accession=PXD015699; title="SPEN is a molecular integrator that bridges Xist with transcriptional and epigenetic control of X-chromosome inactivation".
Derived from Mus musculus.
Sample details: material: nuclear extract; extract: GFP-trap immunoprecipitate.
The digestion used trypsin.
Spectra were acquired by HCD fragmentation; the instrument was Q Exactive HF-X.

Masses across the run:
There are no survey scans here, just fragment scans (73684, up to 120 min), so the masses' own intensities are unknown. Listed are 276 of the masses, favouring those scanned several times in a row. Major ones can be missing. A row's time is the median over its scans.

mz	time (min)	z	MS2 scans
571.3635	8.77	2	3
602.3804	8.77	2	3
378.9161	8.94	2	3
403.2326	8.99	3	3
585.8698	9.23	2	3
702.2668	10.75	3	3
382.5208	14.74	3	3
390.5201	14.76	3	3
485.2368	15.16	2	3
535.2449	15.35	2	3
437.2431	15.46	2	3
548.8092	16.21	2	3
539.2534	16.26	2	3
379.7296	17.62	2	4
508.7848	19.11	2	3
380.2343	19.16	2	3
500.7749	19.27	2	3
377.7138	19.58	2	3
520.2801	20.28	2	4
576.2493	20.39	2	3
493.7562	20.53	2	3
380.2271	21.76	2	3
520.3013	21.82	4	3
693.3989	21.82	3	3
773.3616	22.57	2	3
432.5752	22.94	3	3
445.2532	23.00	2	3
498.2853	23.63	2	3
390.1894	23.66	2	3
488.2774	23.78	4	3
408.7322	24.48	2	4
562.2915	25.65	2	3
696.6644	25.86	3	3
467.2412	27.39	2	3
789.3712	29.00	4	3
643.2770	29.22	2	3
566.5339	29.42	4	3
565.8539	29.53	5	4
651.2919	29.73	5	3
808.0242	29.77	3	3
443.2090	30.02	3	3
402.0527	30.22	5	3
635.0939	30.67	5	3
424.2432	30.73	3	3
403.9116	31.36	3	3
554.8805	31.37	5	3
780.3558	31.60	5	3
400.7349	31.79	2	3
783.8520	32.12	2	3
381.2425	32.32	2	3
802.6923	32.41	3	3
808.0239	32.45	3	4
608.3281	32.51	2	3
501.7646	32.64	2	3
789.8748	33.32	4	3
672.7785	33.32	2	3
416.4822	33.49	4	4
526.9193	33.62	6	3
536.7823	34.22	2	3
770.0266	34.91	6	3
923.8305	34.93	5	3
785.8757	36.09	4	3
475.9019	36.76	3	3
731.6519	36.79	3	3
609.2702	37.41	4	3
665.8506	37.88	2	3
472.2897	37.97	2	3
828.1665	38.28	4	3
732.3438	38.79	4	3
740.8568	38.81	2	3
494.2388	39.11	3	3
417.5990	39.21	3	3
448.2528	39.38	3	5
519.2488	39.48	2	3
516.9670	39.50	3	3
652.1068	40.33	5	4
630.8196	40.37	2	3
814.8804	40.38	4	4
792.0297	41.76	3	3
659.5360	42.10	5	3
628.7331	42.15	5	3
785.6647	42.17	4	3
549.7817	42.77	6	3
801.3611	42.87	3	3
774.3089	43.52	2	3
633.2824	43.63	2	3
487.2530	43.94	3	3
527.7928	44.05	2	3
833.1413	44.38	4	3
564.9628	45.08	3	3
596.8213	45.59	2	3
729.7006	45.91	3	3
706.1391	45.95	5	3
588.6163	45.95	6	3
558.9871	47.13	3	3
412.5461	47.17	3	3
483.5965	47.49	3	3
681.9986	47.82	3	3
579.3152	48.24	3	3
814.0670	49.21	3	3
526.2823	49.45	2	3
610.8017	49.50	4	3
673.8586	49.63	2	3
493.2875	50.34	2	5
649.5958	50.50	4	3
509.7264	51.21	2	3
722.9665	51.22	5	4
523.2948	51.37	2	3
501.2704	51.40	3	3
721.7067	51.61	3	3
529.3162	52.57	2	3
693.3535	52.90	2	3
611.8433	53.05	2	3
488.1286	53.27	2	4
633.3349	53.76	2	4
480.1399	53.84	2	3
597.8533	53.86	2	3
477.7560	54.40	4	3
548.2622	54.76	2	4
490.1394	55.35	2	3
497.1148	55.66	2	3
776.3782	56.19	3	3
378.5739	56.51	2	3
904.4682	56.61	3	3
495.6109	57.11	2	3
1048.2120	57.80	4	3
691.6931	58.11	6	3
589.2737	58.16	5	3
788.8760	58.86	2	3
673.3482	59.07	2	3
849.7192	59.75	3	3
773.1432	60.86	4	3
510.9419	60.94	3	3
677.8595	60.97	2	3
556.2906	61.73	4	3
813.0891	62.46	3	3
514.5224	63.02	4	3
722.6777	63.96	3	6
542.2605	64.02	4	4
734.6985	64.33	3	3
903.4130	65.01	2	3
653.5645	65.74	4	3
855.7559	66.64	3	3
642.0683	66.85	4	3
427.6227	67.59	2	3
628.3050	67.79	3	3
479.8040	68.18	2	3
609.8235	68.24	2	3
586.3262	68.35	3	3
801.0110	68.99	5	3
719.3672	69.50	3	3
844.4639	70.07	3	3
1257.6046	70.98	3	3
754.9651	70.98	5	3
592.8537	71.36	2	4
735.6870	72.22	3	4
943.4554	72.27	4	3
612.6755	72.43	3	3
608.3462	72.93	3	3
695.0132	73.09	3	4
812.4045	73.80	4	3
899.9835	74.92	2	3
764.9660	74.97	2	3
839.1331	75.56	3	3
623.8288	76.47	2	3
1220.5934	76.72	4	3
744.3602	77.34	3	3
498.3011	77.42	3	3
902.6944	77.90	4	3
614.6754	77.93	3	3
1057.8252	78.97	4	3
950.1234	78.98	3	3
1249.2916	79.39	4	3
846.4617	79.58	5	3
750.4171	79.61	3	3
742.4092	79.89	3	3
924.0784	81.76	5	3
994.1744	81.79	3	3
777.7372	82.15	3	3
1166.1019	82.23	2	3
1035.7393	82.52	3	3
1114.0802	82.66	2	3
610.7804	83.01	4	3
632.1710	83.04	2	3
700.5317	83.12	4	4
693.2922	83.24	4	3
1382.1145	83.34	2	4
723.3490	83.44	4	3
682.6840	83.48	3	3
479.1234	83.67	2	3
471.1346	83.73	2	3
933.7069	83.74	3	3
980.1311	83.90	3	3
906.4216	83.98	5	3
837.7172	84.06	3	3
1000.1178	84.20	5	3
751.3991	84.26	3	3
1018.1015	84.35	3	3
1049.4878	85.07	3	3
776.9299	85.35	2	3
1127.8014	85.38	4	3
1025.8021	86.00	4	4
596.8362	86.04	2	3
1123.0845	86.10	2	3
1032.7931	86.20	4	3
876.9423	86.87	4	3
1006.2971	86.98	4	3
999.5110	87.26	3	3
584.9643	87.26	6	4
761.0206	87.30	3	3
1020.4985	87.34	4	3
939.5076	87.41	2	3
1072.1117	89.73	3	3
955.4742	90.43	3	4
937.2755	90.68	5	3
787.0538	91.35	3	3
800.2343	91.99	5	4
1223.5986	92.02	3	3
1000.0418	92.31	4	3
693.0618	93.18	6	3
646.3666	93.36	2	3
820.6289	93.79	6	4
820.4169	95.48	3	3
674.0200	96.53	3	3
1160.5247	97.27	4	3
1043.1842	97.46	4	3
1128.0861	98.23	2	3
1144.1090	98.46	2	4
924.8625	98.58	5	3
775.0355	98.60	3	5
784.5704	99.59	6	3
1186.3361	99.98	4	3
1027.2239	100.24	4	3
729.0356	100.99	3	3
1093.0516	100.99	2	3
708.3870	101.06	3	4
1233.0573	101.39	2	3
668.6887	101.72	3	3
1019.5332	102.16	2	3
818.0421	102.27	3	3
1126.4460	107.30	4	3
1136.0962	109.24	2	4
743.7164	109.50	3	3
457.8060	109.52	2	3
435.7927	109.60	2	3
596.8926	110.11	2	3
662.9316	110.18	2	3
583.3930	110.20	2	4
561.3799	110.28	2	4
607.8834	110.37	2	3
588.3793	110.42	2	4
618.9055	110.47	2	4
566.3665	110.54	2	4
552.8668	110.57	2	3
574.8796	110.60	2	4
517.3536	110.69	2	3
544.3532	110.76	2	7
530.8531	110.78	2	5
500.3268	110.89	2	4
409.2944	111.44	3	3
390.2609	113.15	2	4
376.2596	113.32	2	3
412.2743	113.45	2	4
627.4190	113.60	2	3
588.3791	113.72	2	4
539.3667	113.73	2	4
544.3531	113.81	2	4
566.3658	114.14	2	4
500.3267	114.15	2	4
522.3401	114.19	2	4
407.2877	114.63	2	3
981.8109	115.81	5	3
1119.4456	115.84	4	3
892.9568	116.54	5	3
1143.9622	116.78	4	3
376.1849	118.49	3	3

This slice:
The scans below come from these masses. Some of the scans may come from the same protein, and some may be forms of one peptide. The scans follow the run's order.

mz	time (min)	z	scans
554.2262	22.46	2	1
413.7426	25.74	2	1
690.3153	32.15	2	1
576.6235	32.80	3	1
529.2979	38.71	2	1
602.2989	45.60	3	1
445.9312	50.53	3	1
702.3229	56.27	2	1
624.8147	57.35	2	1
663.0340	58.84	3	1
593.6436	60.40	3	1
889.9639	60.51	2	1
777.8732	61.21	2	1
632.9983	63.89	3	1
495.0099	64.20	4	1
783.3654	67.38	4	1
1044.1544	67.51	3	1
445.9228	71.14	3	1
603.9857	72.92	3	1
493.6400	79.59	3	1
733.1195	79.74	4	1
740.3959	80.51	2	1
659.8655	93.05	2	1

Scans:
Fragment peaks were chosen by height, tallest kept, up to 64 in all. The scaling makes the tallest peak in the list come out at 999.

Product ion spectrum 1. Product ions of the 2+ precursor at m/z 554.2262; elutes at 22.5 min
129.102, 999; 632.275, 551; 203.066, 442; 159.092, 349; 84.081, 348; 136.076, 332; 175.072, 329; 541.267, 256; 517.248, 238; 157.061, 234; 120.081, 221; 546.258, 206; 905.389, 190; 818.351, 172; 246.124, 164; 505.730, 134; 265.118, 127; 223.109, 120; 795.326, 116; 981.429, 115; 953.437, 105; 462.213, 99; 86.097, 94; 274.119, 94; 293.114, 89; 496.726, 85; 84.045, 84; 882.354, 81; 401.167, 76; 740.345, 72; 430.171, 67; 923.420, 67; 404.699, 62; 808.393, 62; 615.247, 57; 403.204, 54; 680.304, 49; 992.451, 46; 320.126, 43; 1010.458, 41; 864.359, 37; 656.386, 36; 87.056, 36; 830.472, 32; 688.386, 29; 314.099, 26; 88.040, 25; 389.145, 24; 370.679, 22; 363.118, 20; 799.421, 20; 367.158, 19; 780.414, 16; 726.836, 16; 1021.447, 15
Sequence: SDSWDNNNR (prob. 99%)
Protein: Trinucleotide repeat-containing gene 6B protein (Tnrc6b, Q8BKI2)
Fragment assignments: y3 403.204, y4 517.248, y5 632.275, y6 818.351, y7 905.389, b2 203.066, y5-NH3 615.247, y6-NH3++ 401.167, a2 175.072, int(DSW) 389.145, Imm-N 87.056, Imm-D 88.040, Imm-W 159.092

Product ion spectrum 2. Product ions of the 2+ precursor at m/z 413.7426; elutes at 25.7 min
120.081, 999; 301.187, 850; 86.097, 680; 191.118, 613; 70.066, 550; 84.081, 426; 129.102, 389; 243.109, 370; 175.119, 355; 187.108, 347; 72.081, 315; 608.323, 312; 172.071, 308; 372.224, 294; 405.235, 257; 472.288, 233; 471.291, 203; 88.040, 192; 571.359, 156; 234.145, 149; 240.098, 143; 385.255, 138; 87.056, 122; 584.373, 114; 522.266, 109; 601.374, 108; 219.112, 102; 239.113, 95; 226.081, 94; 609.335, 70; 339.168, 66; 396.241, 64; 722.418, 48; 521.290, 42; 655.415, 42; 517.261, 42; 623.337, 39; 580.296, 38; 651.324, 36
Sequence: NGAIVAPGK (prob. 99%)
Protein: Trinucleotide repeat-containing gene 6B protein (Tnrc6b, Q8BKI2)
Fragment assignments: y3 301.187, y4 372.224, y5 471.291, y6 584.373, y7 655.415, b2 172.071, b3 243.109, y1-H2O 129.102, y2-NH3 187.108, b3-NH3 226.081, b4-NH3 339.168, a1 87.056, Imm-P 70.066, Imm-V 72.081, Imm-K-NH3 84.081, Imm-L/I 86.097

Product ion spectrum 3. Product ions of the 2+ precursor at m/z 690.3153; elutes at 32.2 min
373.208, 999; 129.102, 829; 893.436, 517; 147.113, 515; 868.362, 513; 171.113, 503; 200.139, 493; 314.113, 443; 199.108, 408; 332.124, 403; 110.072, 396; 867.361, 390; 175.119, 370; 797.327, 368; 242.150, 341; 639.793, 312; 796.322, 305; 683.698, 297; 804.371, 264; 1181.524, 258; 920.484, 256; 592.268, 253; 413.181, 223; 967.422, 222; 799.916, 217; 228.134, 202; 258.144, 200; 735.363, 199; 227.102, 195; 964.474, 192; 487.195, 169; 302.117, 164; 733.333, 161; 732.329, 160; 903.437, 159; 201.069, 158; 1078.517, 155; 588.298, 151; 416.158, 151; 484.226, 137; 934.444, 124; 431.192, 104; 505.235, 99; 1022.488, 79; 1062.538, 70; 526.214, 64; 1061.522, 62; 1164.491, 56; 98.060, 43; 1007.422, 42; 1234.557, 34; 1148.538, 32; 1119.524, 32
Sequence: TPCNAGTFSQPEK (prob. 99%)
Protein: Mitotic checkpoint protein BUB3 (Bub3, Q9WVA3)
Fragment assignments: y1 147.113, y3 373.208, y5 588.298, y6 735.363, y8 893.436, y9 964.474, y10 1078.517, y11 1181.524, y12++ 639.793, b2 199.108, b3 302.117, b4 416.158, b5 487.195, b10 1007.422, y1-H2O 129.102, y2-H2O 258.144, y11-NH3 1164.491, a2 171.113

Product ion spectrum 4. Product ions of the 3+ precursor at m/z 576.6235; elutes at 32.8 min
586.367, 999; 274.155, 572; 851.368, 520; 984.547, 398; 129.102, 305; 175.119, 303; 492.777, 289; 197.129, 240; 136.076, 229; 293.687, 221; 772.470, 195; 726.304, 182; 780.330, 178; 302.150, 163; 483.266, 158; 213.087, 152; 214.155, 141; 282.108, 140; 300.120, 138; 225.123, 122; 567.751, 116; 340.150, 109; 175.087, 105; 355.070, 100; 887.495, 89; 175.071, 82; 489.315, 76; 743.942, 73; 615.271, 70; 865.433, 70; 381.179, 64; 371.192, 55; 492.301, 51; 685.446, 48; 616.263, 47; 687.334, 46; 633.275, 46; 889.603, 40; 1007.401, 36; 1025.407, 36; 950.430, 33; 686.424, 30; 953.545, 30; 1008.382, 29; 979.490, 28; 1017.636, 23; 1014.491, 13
Sequence: QLDSDGQPDSVPSVKR (prob. 99%)
Protein: BEN domain-containing protein 3 (Bend3, Q6PAL0)
Fragment assignments: y1 175.119, y4 489.315, y5 586.367, y5++ 293.687, y7 772.470, y8 887.495, y9 984.547, y9++ 492.777, b6 616.263, b2-NH3 225.123, b3-NH3 340.150, b7-H2O 726.304, a2 214.155, int(VP) 197.129, int(PD) 213.087, int(PDS-H2O) 282.108, int(PDS) 300.120, int(SVPS) 371.192

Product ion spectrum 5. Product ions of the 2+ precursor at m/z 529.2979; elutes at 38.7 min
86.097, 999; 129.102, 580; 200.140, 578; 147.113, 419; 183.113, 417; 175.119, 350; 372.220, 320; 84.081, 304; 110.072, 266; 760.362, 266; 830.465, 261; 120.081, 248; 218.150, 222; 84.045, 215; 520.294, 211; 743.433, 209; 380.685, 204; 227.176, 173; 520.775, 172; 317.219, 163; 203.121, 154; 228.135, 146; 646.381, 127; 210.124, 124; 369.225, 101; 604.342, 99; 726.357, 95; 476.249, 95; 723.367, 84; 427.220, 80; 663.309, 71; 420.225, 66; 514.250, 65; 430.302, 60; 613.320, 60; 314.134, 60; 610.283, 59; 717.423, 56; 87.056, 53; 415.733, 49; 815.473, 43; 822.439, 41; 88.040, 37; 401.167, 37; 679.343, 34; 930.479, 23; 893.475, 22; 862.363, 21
Sequence: QVSPSELVAK (prob. 99%)
Protein: BEN domain-containing protein 3 (Bend3, Q6PAL0)
Fragment assignments: y1 147.113, y2 218.150, y3 317.219, y4 430.302, y6 646.381, y7 743.433, y7++ 372.220, y8 830.465, y8++ 415.733, b2 228.135, y1-H2O 129.102, b2-H2O 210.124, b6-H2O 610.283, b7-H2O 723.367, b8-H2O 822.439, b9-H2O 893.475, a2 200.140, precursor-H2O++ 520.294, int(PSE) 314.134, int(SPSE) 401.167, int(PSEL) 427.220, Imm-E-H2O 84.045, Imm-K-NH3 84.081, Imm-L/I 86.097

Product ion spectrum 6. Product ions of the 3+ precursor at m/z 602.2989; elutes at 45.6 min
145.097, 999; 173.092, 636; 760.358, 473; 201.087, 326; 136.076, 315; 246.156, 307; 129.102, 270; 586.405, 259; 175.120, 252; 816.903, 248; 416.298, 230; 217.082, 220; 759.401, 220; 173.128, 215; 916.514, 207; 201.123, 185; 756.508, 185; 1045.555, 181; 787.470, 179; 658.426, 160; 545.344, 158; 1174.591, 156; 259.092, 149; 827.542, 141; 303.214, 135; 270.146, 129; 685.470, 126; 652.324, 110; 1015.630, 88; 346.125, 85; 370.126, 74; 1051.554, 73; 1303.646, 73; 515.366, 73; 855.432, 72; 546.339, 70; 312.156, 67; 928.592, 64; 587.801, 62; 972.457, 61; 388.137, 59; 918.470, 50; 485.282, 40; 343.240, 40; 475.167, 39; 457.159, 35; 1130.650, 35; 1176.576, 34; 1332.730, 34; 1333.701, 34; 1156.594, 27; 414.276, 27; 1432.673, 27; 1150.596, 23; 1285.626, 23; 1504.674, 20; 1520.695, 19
Sequence: TALSEEEEEELELRK (prob. 99%)
Protein: Midasin (Mdn1, A2ANY6)
Fragment assignments: y2 303.214, y3 416.298, y4 545.344, y5 658.426, y6 787.470, y7 916.514, y8 1045.555, y9 1174.591, y9++ 587.801, y10 1303.646, y10++ 652.324, y11 1432.673, y12++ 760.358, y13++ 816.903, b2 173.092, y1-H2O 129.102, y9-H2O 1156.594, y10-H2O 1285.626, a2 145.097, int(LS-CO) 173.128, int(LS) 201.123, int(SE) 217.082, int(EE) 259.092, int(SEE) 346.125, int(EEE-H2O) 370.126, int(EEE) 388.137, int(SEEE) 475.167
Another precursor seems to contribute: SSLGQDSDSTAAVAVLKR [z=3] - y1 175.120, y4 515.366, y5 586.405, y6 685.470, y7 756.508, y8 827.542, y9 928.592, y10 1015.630, y11 1130.650

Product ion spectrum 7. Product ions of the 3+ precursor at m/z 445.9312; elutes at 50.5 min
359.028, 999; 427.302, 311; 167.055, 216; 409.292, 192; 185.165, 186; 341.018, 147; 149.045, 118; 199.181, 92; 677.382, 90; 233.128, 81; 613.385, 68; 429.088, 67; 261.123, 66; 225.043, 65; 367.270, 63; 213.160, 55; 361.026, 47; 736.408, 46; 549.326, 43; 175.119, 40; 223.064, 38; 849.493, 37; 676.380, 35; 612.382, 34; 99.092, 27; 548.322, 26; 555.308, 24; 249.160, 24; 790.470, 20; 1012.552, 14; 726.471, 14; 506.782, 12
Sequence: IIPYIASQFRK (prob. 90%)
Protein: Midasin (Mdn1, A2ANY6)
Fragment assignments: y6 736.408, y7 849.493, y8 1012.552, y8++ 506.782, y9++ 555.308, a2 199.181

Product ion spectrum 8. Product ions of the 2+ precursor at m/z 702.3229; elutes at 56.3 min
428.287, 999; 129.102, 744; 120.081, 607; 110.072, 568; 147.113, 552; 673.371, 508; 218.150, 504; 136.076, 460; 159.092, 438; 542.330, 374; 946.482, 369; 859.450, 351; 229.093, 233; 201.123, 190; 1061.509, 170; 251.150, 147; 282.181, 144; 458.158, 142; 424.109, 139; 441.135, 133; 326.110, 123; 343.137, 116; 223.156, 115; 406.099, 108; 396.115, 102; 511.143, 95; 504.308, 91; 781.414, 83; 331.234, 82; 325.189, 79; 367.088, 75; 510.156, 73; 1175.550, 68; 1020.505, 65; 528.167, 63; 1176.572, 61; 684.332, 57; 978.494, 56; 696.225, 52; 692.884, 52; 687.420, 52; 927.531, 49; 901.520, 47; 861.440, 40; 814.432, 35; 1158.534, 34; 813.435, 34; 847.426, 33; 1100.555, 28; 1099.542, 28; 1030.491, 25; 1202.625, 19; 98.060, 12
Sequence: GGNNDSWMNPLAK (prob. 99%)
Protein: Trinucleotide repeat-containing gene 6B protein (Tnrc6b, Q8BKI2)
Fragment assignments: y1 147.113, y2 218.150, y3 331.234, y4 428.287, y5 542.330, y6 673.371, y7 859.450, y8 946.482, y9 1061.509, y10 1175.550, b3 229.093, b4 343.137, b5 458.158, y1-H2O 129.102, y2-NH3 201.123, y10-NH3 1158.534, b4-NH3 326.110, b5-NH3 441.135, b6-NH3 528.167, int(PLA) 282.181, int(NPL) 325.189, Imm-W 159.092

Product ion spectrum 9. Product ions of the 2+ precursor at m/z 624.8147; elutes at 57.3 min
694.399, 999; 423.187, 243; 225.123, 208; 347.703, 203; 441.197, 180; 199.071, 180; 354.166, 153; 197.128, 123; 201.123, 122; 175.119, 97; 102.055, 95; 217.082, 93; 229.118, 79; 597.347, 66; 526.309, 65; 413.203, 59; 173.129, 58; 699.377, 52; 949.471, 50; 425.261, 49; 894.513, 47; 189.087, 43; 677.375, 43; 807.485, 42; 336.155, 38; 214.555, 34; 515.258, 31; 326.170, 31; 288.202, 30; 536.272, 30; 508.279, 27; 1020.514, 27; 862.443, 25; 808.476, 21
Sequence: DLASYAINPER (prob. 90%)
Protein: BEN domain-containing protein 3 (Bend3, Q6PAL0)
Fragment assignments: y1 175.119, y4 515.258, y6 699.377, y7 862.443, y8 949.471, y9 1020.514, b2 229.118, a2 201.123, Imm-E 102.055

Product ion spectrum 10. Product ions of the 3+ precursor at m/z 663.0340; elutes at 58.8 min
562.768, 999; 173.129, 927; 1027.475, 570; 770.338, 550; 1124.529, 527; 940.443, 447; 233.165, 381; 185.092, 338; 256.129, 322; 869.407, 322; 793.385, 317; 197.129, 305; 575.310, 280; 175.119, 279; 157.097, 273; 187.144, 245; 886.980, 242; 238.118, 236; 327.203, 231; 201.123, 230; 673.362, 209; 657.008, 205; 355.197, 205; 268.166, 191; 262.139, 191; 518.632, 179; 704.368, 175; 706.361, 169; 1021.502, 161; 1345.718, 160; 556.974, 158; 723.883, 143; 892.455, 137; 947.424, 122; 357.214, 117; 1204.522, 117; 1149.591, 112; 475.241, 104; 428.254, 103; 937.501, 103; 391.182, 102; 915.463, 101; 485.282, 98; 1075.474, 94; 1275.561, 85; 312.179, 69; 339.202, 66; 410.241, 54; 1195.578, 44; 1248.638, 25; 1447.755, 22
Sequence: LTAALATPVKEVSMGTIER (prob. 99%)
Protein: Midasin (Mdn1, A2ANY6)
Fragment assignments: y1 175.119, y5 575.310, y6 706.361, y7 793.385, y8 892.455, y9 1021.502, y10 1149.591, y11 1248.638, y12 1345.718, y12++ 673.362, y13++ 723.883, y17++ 886.980, y18++ 937.501, b4 357.214, b2-H2O 197.129, b3-H2O 268.166, b4-H2O 339.202, a2 187.144, int(AALA) 327.203

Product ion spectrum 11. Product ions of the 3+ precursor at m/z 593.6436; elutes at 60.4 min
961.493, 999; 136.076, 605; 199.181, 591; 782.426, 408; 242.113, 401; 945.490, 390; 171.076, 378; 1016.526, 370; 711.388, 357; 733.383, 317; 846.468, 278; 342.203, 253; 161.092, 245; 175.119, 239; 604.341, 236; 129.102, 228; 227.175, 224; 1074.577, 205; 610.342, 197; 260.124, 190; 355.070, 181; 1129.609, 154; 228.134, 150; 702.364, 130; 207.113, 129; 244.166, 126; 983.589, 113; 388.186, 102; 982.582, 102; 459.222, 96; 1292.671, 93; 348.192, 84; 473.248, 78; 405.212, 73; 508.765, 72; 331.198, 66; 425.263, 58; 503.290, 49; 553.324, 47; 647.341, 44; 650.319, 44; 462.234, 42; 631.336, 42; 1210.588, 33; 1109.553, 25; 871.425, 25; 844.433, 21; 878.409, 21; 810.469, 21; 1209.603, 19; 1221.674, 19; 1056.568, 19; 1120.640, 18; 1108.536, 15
Sequence: TSAVQYLAYATGQHLR (prob. 99%)
Protein: Midasin (Mdn1, A2ANY6)
Fragment assignments: y1 175.119, y3 425.263, y4 553.324, y5 610.342, y6 711.388, y7 782.426, y8 945.490, y8++ 473.248, y9 1016.526, y9++ 508.765, y10 1129.609, y11 1292.671, b3 260.124, b6 650.319, b2-H2O 171.076, b3-H2O 242.113, a2 161.092, int(VQ) 228.134, int(YLA) 348.192, int(QYL) 405.212, int(AVQY) 462.234, Imm-Y 136.076
Another precursor seems to contribute: ILDLETQLSR [z=2] - b2 227.175, b3 342.203, y4 503.290, y5 604.341, y6 733.383, y7 846.468, y8 961.493, y9 1074.577

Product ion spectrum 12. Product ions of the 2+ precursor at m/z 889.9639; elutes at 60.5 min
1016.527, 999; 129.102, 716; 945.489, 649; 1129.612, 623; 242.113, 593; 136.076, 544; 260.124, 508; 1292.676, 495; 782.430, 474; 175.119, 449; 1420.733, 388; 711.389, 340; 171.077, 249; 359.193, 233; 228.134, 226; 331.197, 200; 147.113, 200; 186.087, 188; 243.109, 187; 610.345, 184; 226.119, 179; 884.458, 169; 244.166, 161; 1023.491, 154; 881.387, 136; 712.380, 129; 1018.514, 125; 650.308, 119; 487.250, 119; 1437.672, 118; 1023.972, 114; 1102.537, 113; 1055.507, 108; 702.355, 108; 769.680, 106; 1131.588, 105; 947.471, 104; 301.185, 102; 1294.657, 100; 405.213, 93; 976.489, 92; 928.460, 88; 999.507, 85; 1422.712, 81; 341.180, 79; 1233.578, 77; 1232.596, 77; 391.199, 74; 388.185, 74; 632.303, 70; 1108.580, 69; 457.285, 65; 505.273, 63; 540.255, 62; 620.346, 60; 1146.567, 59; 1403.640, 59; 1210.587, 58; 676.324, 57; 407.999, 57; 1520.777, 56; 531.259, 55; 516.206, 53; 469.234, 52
The same neutral mass as scan 11, at another charge and at about the same time. Shared peaks include that scan's y1, y5, y6, y7, y8, y9, y10 and y11.
Sequence: TSAVQYLAYATGQHLR (prob. 99%)
Protein: Midasin (Mdn1, A2ANY6)
Fragment assignments: y1 175.119, y5 610.345, y6 711.389, y7 782.430, y8 945.489, y9 1016.527, y10 1129.612, y11 1292.676, y12 1420.733, b3 260.124, b4 359.193, b5 487.250, b6 650.308, y8-NH3 928.460, y9-NH3 999.507, y12-NH3++ 702.355, b2-H2O 171.077, b3-H2O 242.113, b4-H2O 341.180, b6-H2O 632.303, a4 331.197, int(GQ) 186.087, int(VQ) 228.134, int(VQY) 391.199, int(QYL) 405.213, Imm-Y 136.076

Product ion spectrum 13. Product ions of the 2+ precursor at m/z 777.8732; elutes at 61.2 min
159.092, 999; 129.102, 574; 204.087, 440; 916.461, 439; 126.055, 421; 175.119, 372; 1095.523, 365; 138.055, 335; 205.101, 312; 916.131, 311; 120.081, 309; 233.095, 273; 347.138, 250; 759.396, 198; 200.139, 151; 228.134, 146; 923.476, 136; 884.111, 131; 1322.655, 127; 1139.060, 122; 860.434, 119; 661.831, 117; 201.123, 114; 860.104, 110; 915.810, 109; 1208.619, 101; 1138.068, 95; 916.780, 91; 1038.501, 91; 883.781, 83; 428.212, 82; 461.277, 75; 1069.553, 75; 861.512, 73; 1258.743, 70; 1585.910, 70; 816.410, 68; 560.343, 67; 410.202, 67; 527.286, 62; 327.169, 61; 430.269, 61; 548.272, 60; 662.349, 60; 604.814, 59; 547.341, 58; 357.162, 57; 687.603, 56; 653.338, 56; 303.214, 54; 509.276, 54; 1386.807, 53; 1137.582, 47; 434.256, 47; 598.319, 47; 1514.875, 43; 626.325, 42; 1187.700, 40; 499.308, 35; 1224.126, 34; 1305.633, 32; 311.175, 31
Sequence: TMNLGDFNDIMRK (prob. 99%)
Protein: Trinucleotide repeat-containing gene 6B protein (Tnrc6b, Q8BKI2)
Fragment assignments: y2 303.214, y3 434.256, y4 547.341, y7 923.476, y8 1038.501, y9 1095.523, y9++ 548.272, y10 1208.619, y10++ 604.814, y11 1322.655, y11++ 661.831, b2 233.095, b3 347.138, y1-H2O 129.102, y6-NH3 759.396, y11-NH3 1305.633, a2 205.101, Imm-F 120.081

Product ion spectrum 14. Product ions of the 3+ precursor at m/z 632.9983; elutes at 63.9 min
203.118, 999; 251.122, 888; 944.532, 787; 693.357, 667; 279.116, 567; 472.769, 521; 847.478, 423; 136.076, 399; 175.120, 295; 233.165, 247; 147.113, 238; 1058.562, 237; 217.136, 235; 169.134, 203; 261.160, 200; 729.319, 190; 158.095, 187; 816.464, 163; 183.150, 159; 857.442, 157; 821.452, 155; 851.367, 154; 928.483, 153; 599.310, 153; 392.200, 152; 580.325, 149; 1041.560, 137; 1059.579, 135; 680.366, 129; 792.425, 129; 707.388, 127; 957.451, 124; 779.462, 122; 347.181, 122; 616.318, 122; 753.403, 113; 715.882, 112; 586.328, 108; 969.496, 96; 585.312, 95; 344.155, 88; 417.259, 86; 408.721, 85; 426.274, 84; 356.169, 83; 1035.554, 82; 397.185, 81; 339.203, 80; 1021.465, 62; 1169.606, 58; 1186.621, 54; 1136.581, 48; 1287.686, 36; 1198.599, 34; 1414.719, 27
Sequence: FMLFATQNPPGLYGGRK (prob. 99%)
Protein: Midasin (Mdn1, A2ANY6)
Fragment assignments: y1 147.113, y4 417.259, y5 580.325, y8 847.478, y9 944.532, y9++ 472.769, y10 1058.562, y11 1186.621, y12 1287.686, y14++ 753.403, b2 279.116, b3 392.200, y10-NH3 1041.560, y11-NH3 1169.606, y11-NH3++ 585.312, a2 251.122, int(LF-CO) 233.165, int(LF) 261.160, int(TQN) 344.155, Imm-Y 136.076

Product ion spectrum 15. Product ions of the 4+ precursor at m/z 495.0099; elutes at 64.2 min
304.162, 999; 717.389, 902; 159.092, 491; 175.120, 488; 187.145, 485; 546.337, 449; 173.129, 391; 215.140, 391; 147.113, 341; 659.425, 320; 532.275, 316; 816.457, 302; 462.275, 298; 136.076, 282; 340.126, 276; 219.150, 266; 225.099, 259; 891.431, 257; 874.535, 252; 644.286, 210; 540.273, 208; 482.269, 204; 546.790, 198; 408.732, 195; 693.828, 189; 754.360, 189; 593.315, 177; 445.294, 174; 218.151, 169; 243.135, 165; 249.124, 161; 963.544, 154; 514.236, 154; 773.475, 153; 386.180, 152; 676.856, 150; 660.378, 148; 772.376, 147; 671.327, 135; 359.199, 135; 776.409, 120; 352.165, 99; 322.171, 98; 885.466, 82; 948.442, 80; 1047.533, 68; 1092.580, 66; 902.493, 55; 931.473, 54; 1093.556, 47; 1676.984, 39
Sequence: NDRVWTLEFVGKLDER (prob. 99%)
Protein: BEN domain-containing protein 3 (Bend3, Q6PAL0)
Fragment assignments: y1 175.120, y2 304.162, y4 532.275, y5 660.378, y6 717.389, y6++ 359.199, y7 816.457, y7++ 408.732, y8 963.544, y8++ 482.269, y9 1092.580, y9++ 546.790, b3 386.180, b5 671.327, b6 772.376, b7 885.466, y5-NH3++ 322.171, b6-H2O 754.360, int(TL-CO) 187.145, int(TL) 215.140, int(LE) 243.135, Imm-W 159.092

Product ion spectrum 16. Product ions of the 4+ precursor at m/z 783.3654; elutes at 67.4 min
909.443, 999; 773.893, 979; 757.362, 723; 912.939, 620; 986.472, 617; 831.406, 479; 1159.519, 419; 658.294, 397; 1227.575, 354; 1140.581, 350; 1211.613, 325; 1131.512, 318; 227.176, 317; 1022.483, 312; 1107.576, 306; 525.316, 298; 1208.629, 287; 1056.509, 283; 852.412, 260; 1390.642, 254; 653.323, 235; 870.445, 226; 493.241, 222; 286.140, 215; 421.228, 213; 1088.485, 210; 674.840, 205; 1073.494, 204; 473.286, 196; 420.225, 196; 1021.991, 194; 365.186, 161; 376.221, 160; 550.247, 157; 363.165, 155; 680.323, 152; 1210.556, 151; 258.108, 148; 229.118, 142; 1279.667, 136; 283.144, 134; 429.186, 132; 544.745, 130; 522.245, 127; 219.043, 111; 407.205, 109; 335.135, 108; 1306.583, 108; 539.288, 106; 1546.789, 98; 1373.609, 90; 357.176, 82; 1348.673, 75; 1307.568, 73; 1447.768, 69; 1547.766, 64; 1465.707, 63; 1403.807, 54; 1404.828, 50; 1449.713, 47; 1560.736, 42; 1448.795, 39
Sequence: YQHTGAVLDCAFYDPTHAWSGGLDHQLK (prob. 99%)
Protein: Mitotic checkpoint protein BUB3 (Bub3, Q9WVA3)
Fragment assignments: y4 525.316, y10 1140.581, y11 1211.613, y12 1348.673, y12++ 674.840, y13 1449.713, y14 1546.789, y14++ 773.893, y15++ 831.406, y16++ 912.939, y17++ 986.472, y18++ 1021.991, y19++ 1073.494, b3 429.186, b6 658.294, b7 757.362, b8 870.445, b9++ 493.241, b10 1088.485, b10++ 544.745, b11 1159.519, b12 1306.583, int(DC) 219.043, int(LD) 229.118, int(GLD) 286.140, int(PTHA) 407.205

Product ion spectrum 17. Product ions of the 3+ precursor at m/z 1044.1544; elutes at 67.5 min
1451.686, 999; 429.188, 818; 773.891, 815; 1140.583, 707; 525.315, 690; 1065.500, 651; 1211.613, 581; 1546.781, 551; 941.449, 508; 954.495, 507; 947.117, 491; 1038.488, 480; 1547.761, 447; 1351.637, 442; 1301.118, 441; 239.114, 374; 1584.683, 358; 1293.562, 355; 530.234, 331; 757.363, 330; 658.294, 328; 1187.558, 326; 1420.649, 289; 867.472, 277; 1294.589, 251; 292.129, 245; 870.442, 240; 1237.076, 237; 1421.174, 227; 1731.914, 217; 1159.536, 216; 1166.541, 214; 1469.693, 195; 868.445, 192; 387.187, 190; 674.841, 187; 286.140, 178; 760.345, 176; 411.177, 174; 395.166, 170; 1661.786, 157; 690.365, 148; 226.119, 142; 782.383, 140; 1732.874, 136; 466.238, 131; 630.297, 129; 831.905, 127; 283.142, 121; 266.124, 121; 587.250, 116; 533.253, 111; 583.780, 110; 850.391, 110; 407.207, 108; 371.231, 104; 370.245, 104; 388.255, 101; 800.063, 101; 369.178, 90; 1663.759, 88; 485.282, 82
The same neutral mass as scan 16, in a different charge state and at about the same time. Recurring here: scan 16's b8, b11, y4, y10, y11, y12++, y14 and y14++.
Sequence: YQHTGAVLDCAFYDPTHAWSGGLDHQLK (prob. 99%)
Protein: Mitotic checkpoint protein BUB3 (Bub3, Q9WVA3)
Fragment assignments: y3 388.255, y4 525.315, y8 867.472, y9 954.495, y10 1140.583, y11 1211.613, y12++ 674.841, y14 1546.781, y14++ 773.891, y15 1661.786, y21++ 1187.558, y22++ 1237.076, y24++ 1301.118, y25++ 1351.637, y26+++ 947.117, b2 292.129, b3 429.188, b4 530.234, b5 587.250, b6 658.294, b7 757.363, b8 870.442, b11 1159.536, b14 1584.683, y3-H2O 370.245, y3-NH3 371.231, b3-H2O 411.177, b24-H2O++ 1294.589, a6 630.297, precursor-NH3+++ 1038.488, int(HT) 239.114, int(QH) 266.124, int(GLD) 286.140, int(PTHA) 407.207

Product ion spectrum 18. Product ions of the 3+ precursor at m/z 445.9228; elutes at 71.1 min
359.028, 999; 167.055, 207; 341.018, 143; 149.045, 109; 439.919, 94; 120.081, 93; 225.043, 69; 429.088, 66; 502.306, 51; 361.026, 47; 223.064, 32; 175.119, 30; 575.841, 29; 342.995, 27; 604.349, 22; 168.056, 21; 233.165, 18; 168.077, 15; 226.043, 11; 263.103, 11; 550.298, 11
Sequence: QGFIALRDLFR (prob. 99%)
Protein: Midasin (Mdn1, A2ANY6)
Fragment assignments: y1 175.119, y4 550.298, y8++ 502.306, y9++ 575.841, y10++ 604.349, b2-H2O 168.077, precursor-H2O+++ 439.919, Imm-F 120.081

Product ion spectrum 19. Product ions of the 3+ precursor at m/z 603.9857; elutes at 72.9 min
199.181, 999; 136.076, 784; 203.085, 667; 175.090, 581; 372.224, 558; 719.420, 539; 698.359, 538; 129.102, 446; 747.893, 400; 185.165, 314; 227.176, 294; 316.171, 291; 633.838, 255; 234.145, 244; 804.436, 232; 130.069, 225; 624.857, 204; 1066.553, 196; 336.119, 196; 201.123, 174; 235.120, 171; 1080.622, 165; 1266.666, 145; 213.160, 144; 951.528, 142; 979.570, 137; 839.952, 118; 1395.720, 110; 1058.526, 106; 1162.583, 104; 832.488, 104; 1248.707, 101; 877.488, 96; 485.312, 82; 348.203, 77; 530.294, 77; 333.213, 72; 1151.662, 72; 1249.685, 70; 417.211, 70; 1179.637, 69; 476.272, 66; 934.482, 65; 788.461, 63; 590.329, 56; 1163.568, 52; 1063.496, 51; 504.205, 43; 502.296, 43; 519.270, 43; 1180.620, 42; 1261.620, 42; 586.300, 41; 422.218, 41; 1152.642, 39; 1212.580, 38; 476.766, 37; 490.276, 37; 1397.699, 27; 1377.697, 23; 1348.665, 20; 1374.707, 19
Sequence: MALVESLDYLRGEVSK (prob. 99%)
Protein: Midasin (Mdn1, A2ANY6)
Fragment assignments: y2 234.145, y3 333.213, y7 788.461, y8 951.528, y8++ 476.272, y9 1066.553, y10 1179.637, y11 1266.666, y11++ 633.838, y12 1395.720, y12++ 698.359, y13++ 747.893, y14++ 804.436, y15++ 839.952, b2 203.085, b3 316.171, y1-H2O 129.102, y12-H2O 1377.697, a2 175.090, int(LV-CO) 185.165, int(SL) 201.123, int(LV) 213.160, int(YLRG) 490.276, Imm-Y 136.076
Another precursor seems to contribute: IIYGDPATFLPHLPQK [z=3] - b2 227.176, y3 372.224, y4 485.312, y6 719.420, y8 979.570, y9 1080.622, y10 1151.662, y11 1248.707

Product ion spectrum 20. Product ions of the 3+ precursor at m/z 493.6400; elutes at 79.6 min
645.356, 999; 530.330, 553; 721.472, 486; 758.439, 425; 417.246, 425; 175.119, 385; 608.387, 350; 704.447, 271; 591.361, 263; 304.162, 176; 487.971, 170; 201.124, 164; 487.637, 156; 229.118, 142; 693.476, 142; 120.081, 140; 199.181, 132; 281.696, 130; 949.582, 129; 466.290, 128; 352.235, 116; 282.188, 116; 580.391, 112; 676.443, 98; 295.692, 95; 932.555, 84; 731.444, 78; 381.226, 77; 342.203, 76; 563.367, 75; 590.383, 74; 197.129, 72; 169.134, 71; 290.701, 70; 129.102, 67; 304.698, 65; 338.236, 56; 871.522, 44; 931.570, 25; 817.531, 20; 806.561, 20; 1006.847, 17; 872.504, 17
Sequence: QLRPILLDLLER (prob. 99%)
Protein: Midasin (Mdn1, A2ANY6)
Fragment assignments: y1 175.119, y2 304.162, y3 417.246, y4 530.330, y5 645.356, y6 758.439, y7 871.522, b5 608.387, b5++ 304.698, b6 721.472, b8 949.582, b3-NH3 381.226, b5-H2O 590.383, b5-NH3 591.361, b5-H2O++ 295.692, b6-NH3 704.447, b6-H2O++ 352.235, b7-NH3 817.531, b8-H2O 931.570, b8-NH3 932.555, b8-H2O++ 466.290, a5 580.391, a6 693.476, precursor-H2O+++ 487.637, int(LD-CO) 201.124, int(LD) 229.118, int(LLD) 342.203, precursor-H2O+++ M+1 487.971

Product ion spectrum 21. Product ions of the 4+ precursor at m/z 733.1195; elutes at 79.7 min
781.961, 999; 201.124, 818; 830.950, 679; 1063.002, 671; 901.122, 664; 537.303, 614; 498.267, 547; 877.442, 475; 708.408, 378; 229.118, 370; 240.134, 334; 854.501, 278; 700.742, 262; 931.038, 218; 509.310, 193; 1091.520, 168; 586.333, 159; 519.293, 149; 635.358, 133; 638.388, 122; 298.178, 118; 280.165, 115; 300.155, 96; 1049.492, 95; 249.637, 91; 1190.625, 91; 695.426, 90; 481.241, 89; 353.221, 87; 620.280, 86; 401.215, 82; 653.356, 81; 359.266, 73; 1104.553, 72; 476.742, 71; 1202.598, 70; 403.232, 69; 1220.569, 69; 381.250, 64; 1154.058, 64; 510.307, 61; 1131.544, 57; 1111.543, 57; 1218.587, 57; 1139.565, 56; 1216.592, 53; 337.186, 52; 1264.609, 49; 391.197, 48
Sequence: DLASYAINPERFREEFEGPPLPPER (prob. 90%)
Protein: BEN domain-containing protein 3 (Bend3, Q6PAL0)
Fragment assignments: y3 401.215, y4 498.267, y4++ 249.637, y6 708.408, y7++ 403.232, y22+++ 877.442, y23+++ 901.122, b2 229.118, b3 300.155, b18++ 1063.002, b19++ 1111.543, b21++ 1216.592, y4-NH3 481.241, a2 201.124

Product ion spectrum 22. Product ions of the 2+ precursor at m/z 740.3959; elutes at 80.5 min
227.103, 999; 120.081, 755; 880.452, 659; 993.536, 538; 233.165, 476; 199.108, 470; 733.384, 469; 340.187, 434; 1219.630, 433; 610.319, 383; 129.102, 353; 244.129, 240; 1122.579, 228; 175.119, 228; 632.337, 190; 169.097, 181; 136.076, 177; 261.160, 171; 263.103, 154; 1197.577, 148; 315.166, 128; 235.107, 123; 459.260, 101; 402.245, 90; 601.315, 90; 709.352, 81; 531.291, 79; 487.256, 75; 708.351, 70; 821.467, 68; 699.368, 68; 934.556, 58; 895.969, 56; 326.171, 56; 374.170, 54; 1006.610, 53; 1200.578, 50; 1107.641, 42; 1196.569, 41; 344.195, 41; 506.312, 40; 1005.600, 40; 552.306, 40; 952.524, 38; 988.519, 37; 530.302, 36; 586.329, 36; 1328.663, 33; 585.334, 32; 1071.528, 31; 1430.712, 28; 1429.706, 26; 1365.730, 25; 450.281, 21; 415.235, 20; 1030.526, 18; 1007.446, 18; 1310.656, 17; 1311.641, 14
Sequence: LFPELFTTENLR (prob. 99%)
Protein: BEN domain-containing protein 3 (Bend3, Q6PAL0)
Fragment assignments: y1 175.119, y3 402.245, y4 531.291, y5 632.337, y6 733.384, y7 880.452, y8 993.536, y9 1122.579, y10 1219.630, y10++ 610.319, b2 261.160, b4 487.256, y10-H2O++ 601.315, a2 233.165, a4 459.260, int(PE-CO) 199.108, int(PE) 227.103, int(PEL) 340.187, int(FPE) 374.170, Imm-F 120.081

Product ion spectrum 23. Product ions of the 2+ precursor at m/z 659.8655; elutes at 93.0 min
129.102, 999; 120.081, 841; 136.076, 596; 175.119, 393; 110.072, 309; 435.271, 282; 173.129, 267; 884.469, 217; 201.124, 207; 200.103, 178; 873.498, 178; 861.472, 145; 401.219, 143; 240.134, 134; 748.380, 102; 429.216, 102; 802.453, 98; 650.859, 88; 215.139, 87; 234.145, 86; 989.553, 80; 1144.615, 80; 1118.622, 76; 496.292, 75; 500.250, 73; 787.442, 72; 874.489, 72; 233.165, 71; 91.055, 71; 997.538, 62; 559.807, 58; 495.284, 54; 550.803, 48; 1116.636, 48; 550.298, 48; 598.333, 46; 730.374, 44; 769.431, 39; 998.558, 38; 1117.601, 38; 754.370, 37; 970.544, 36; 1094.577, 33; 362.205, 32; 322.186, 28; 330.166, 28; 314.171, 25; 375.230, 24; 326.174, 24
Sequence: [Gln->pyro-Glu]-QGFIALRDLFR (prob. 99%)
Protein: Midasin (Mdn1, A2ANY6)
Fragment assignments: y1 175.119, y2 322.186, y3 435.271, y4 550.298, b4 429.216, b5 500.250, b7 769.431, b8 884.469, b9 997.538, b10 1144.615, y6-NH3 802.453, y7-NH3 873.498, a4 401.219, precursor-H2O++ 650.859, Imm-F 120.081

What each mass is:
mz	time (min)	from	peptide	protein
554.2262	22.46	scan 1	SDSWDNNNR	Tnrc6b
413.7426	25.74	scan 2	NGAIVAPGK	Tnrc6b
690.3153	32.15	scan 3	TPCNAGTFSQPEK	Bub3
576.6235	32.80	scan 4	QLDSDGQPDSVPSVKR	Bend3
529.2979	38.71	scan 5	QVSPSELVAK	Bend3
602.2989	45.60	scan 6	TALSEEEEEELELRK	Mdn1
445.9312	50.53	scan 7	IIPYIASQFRK	Mdn1
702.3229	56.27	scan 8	GGNNDSWMNPLAK	Tnrc6b
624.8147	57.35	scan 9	DLASYAINPER	Bend3
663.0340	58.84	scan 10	LTAALATPVKEVSMGTIER	Mdn1
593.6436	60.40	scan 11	TSAVQYLAYATGQHLR	Mdn1
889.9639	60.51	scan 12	TSAVQYLAYATGQHLR	Mdn1
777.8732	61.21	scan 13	TMNLGDFNDIMRK	Tnrc6b
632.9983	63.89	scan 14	FMLFATQNPPGLYGGRK	Mdn1
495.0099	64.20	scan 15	NDRVWTLEFVGKLDER	Bend3
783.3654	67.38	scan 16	YQHTGAVLDCAFYDPTHAWSGGLDHQLK	Bub3
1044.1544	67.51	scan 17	YQHTGAVLDCAFYDPTHAWSGGLDHQLK	Bub3
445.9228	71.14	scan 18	QGFIALRDLFR	Mdn1
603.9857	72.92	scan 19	MALVESLDYLRGEVSK	Mdn1
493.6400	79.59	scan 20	QLRPILLDLLER	Mdn1
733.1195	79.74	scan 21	DLASYAINPERFREEFEGPPLPPER	Bend3
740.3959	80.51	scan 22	LFPELFTTENLR	Bend3
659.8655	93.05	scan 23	[Gln->pyro-Glu]-QGFIALRDLFR	Mdn1

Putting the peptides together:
- Scans 1, 2, 8 and 13: 4 peptides of Trinucleotide repeat-containing gene 6B protein (Tnrc6b, Q8BKI2). These scans cover residues 507-515, 1086-1098, 1131-1143 and 1396-1404 of its 1810 residues.
- Scans 3, 16 and 17: 2 peptides of Mitotic checkpoint protein BUB3 (Bub3, Q9WVA3). These scans cover residues 53-80 and 127-139 of its 326 residues.
- Scans 4, 5, 9, 15, 21 and 22: 6 peptides of BEN domain-containing protein 3 (Bend3, Q6PAL0). These scans cover residues 57-72, 227-236, 624-639, 666-690 and 744-755 of its 825 residues.
- Scans 6, 7, 10, 11, 12, 14, 18, 19, 20 and 23: 8 peptides of Midasin (Mdn1, A2ANY6). These scans cover residues 64-75, 681-696, 1185-1201, 1263-1273, 3553-3567, 4197-4215, 4447-4462 and 5351-5361 of its 5589 residues.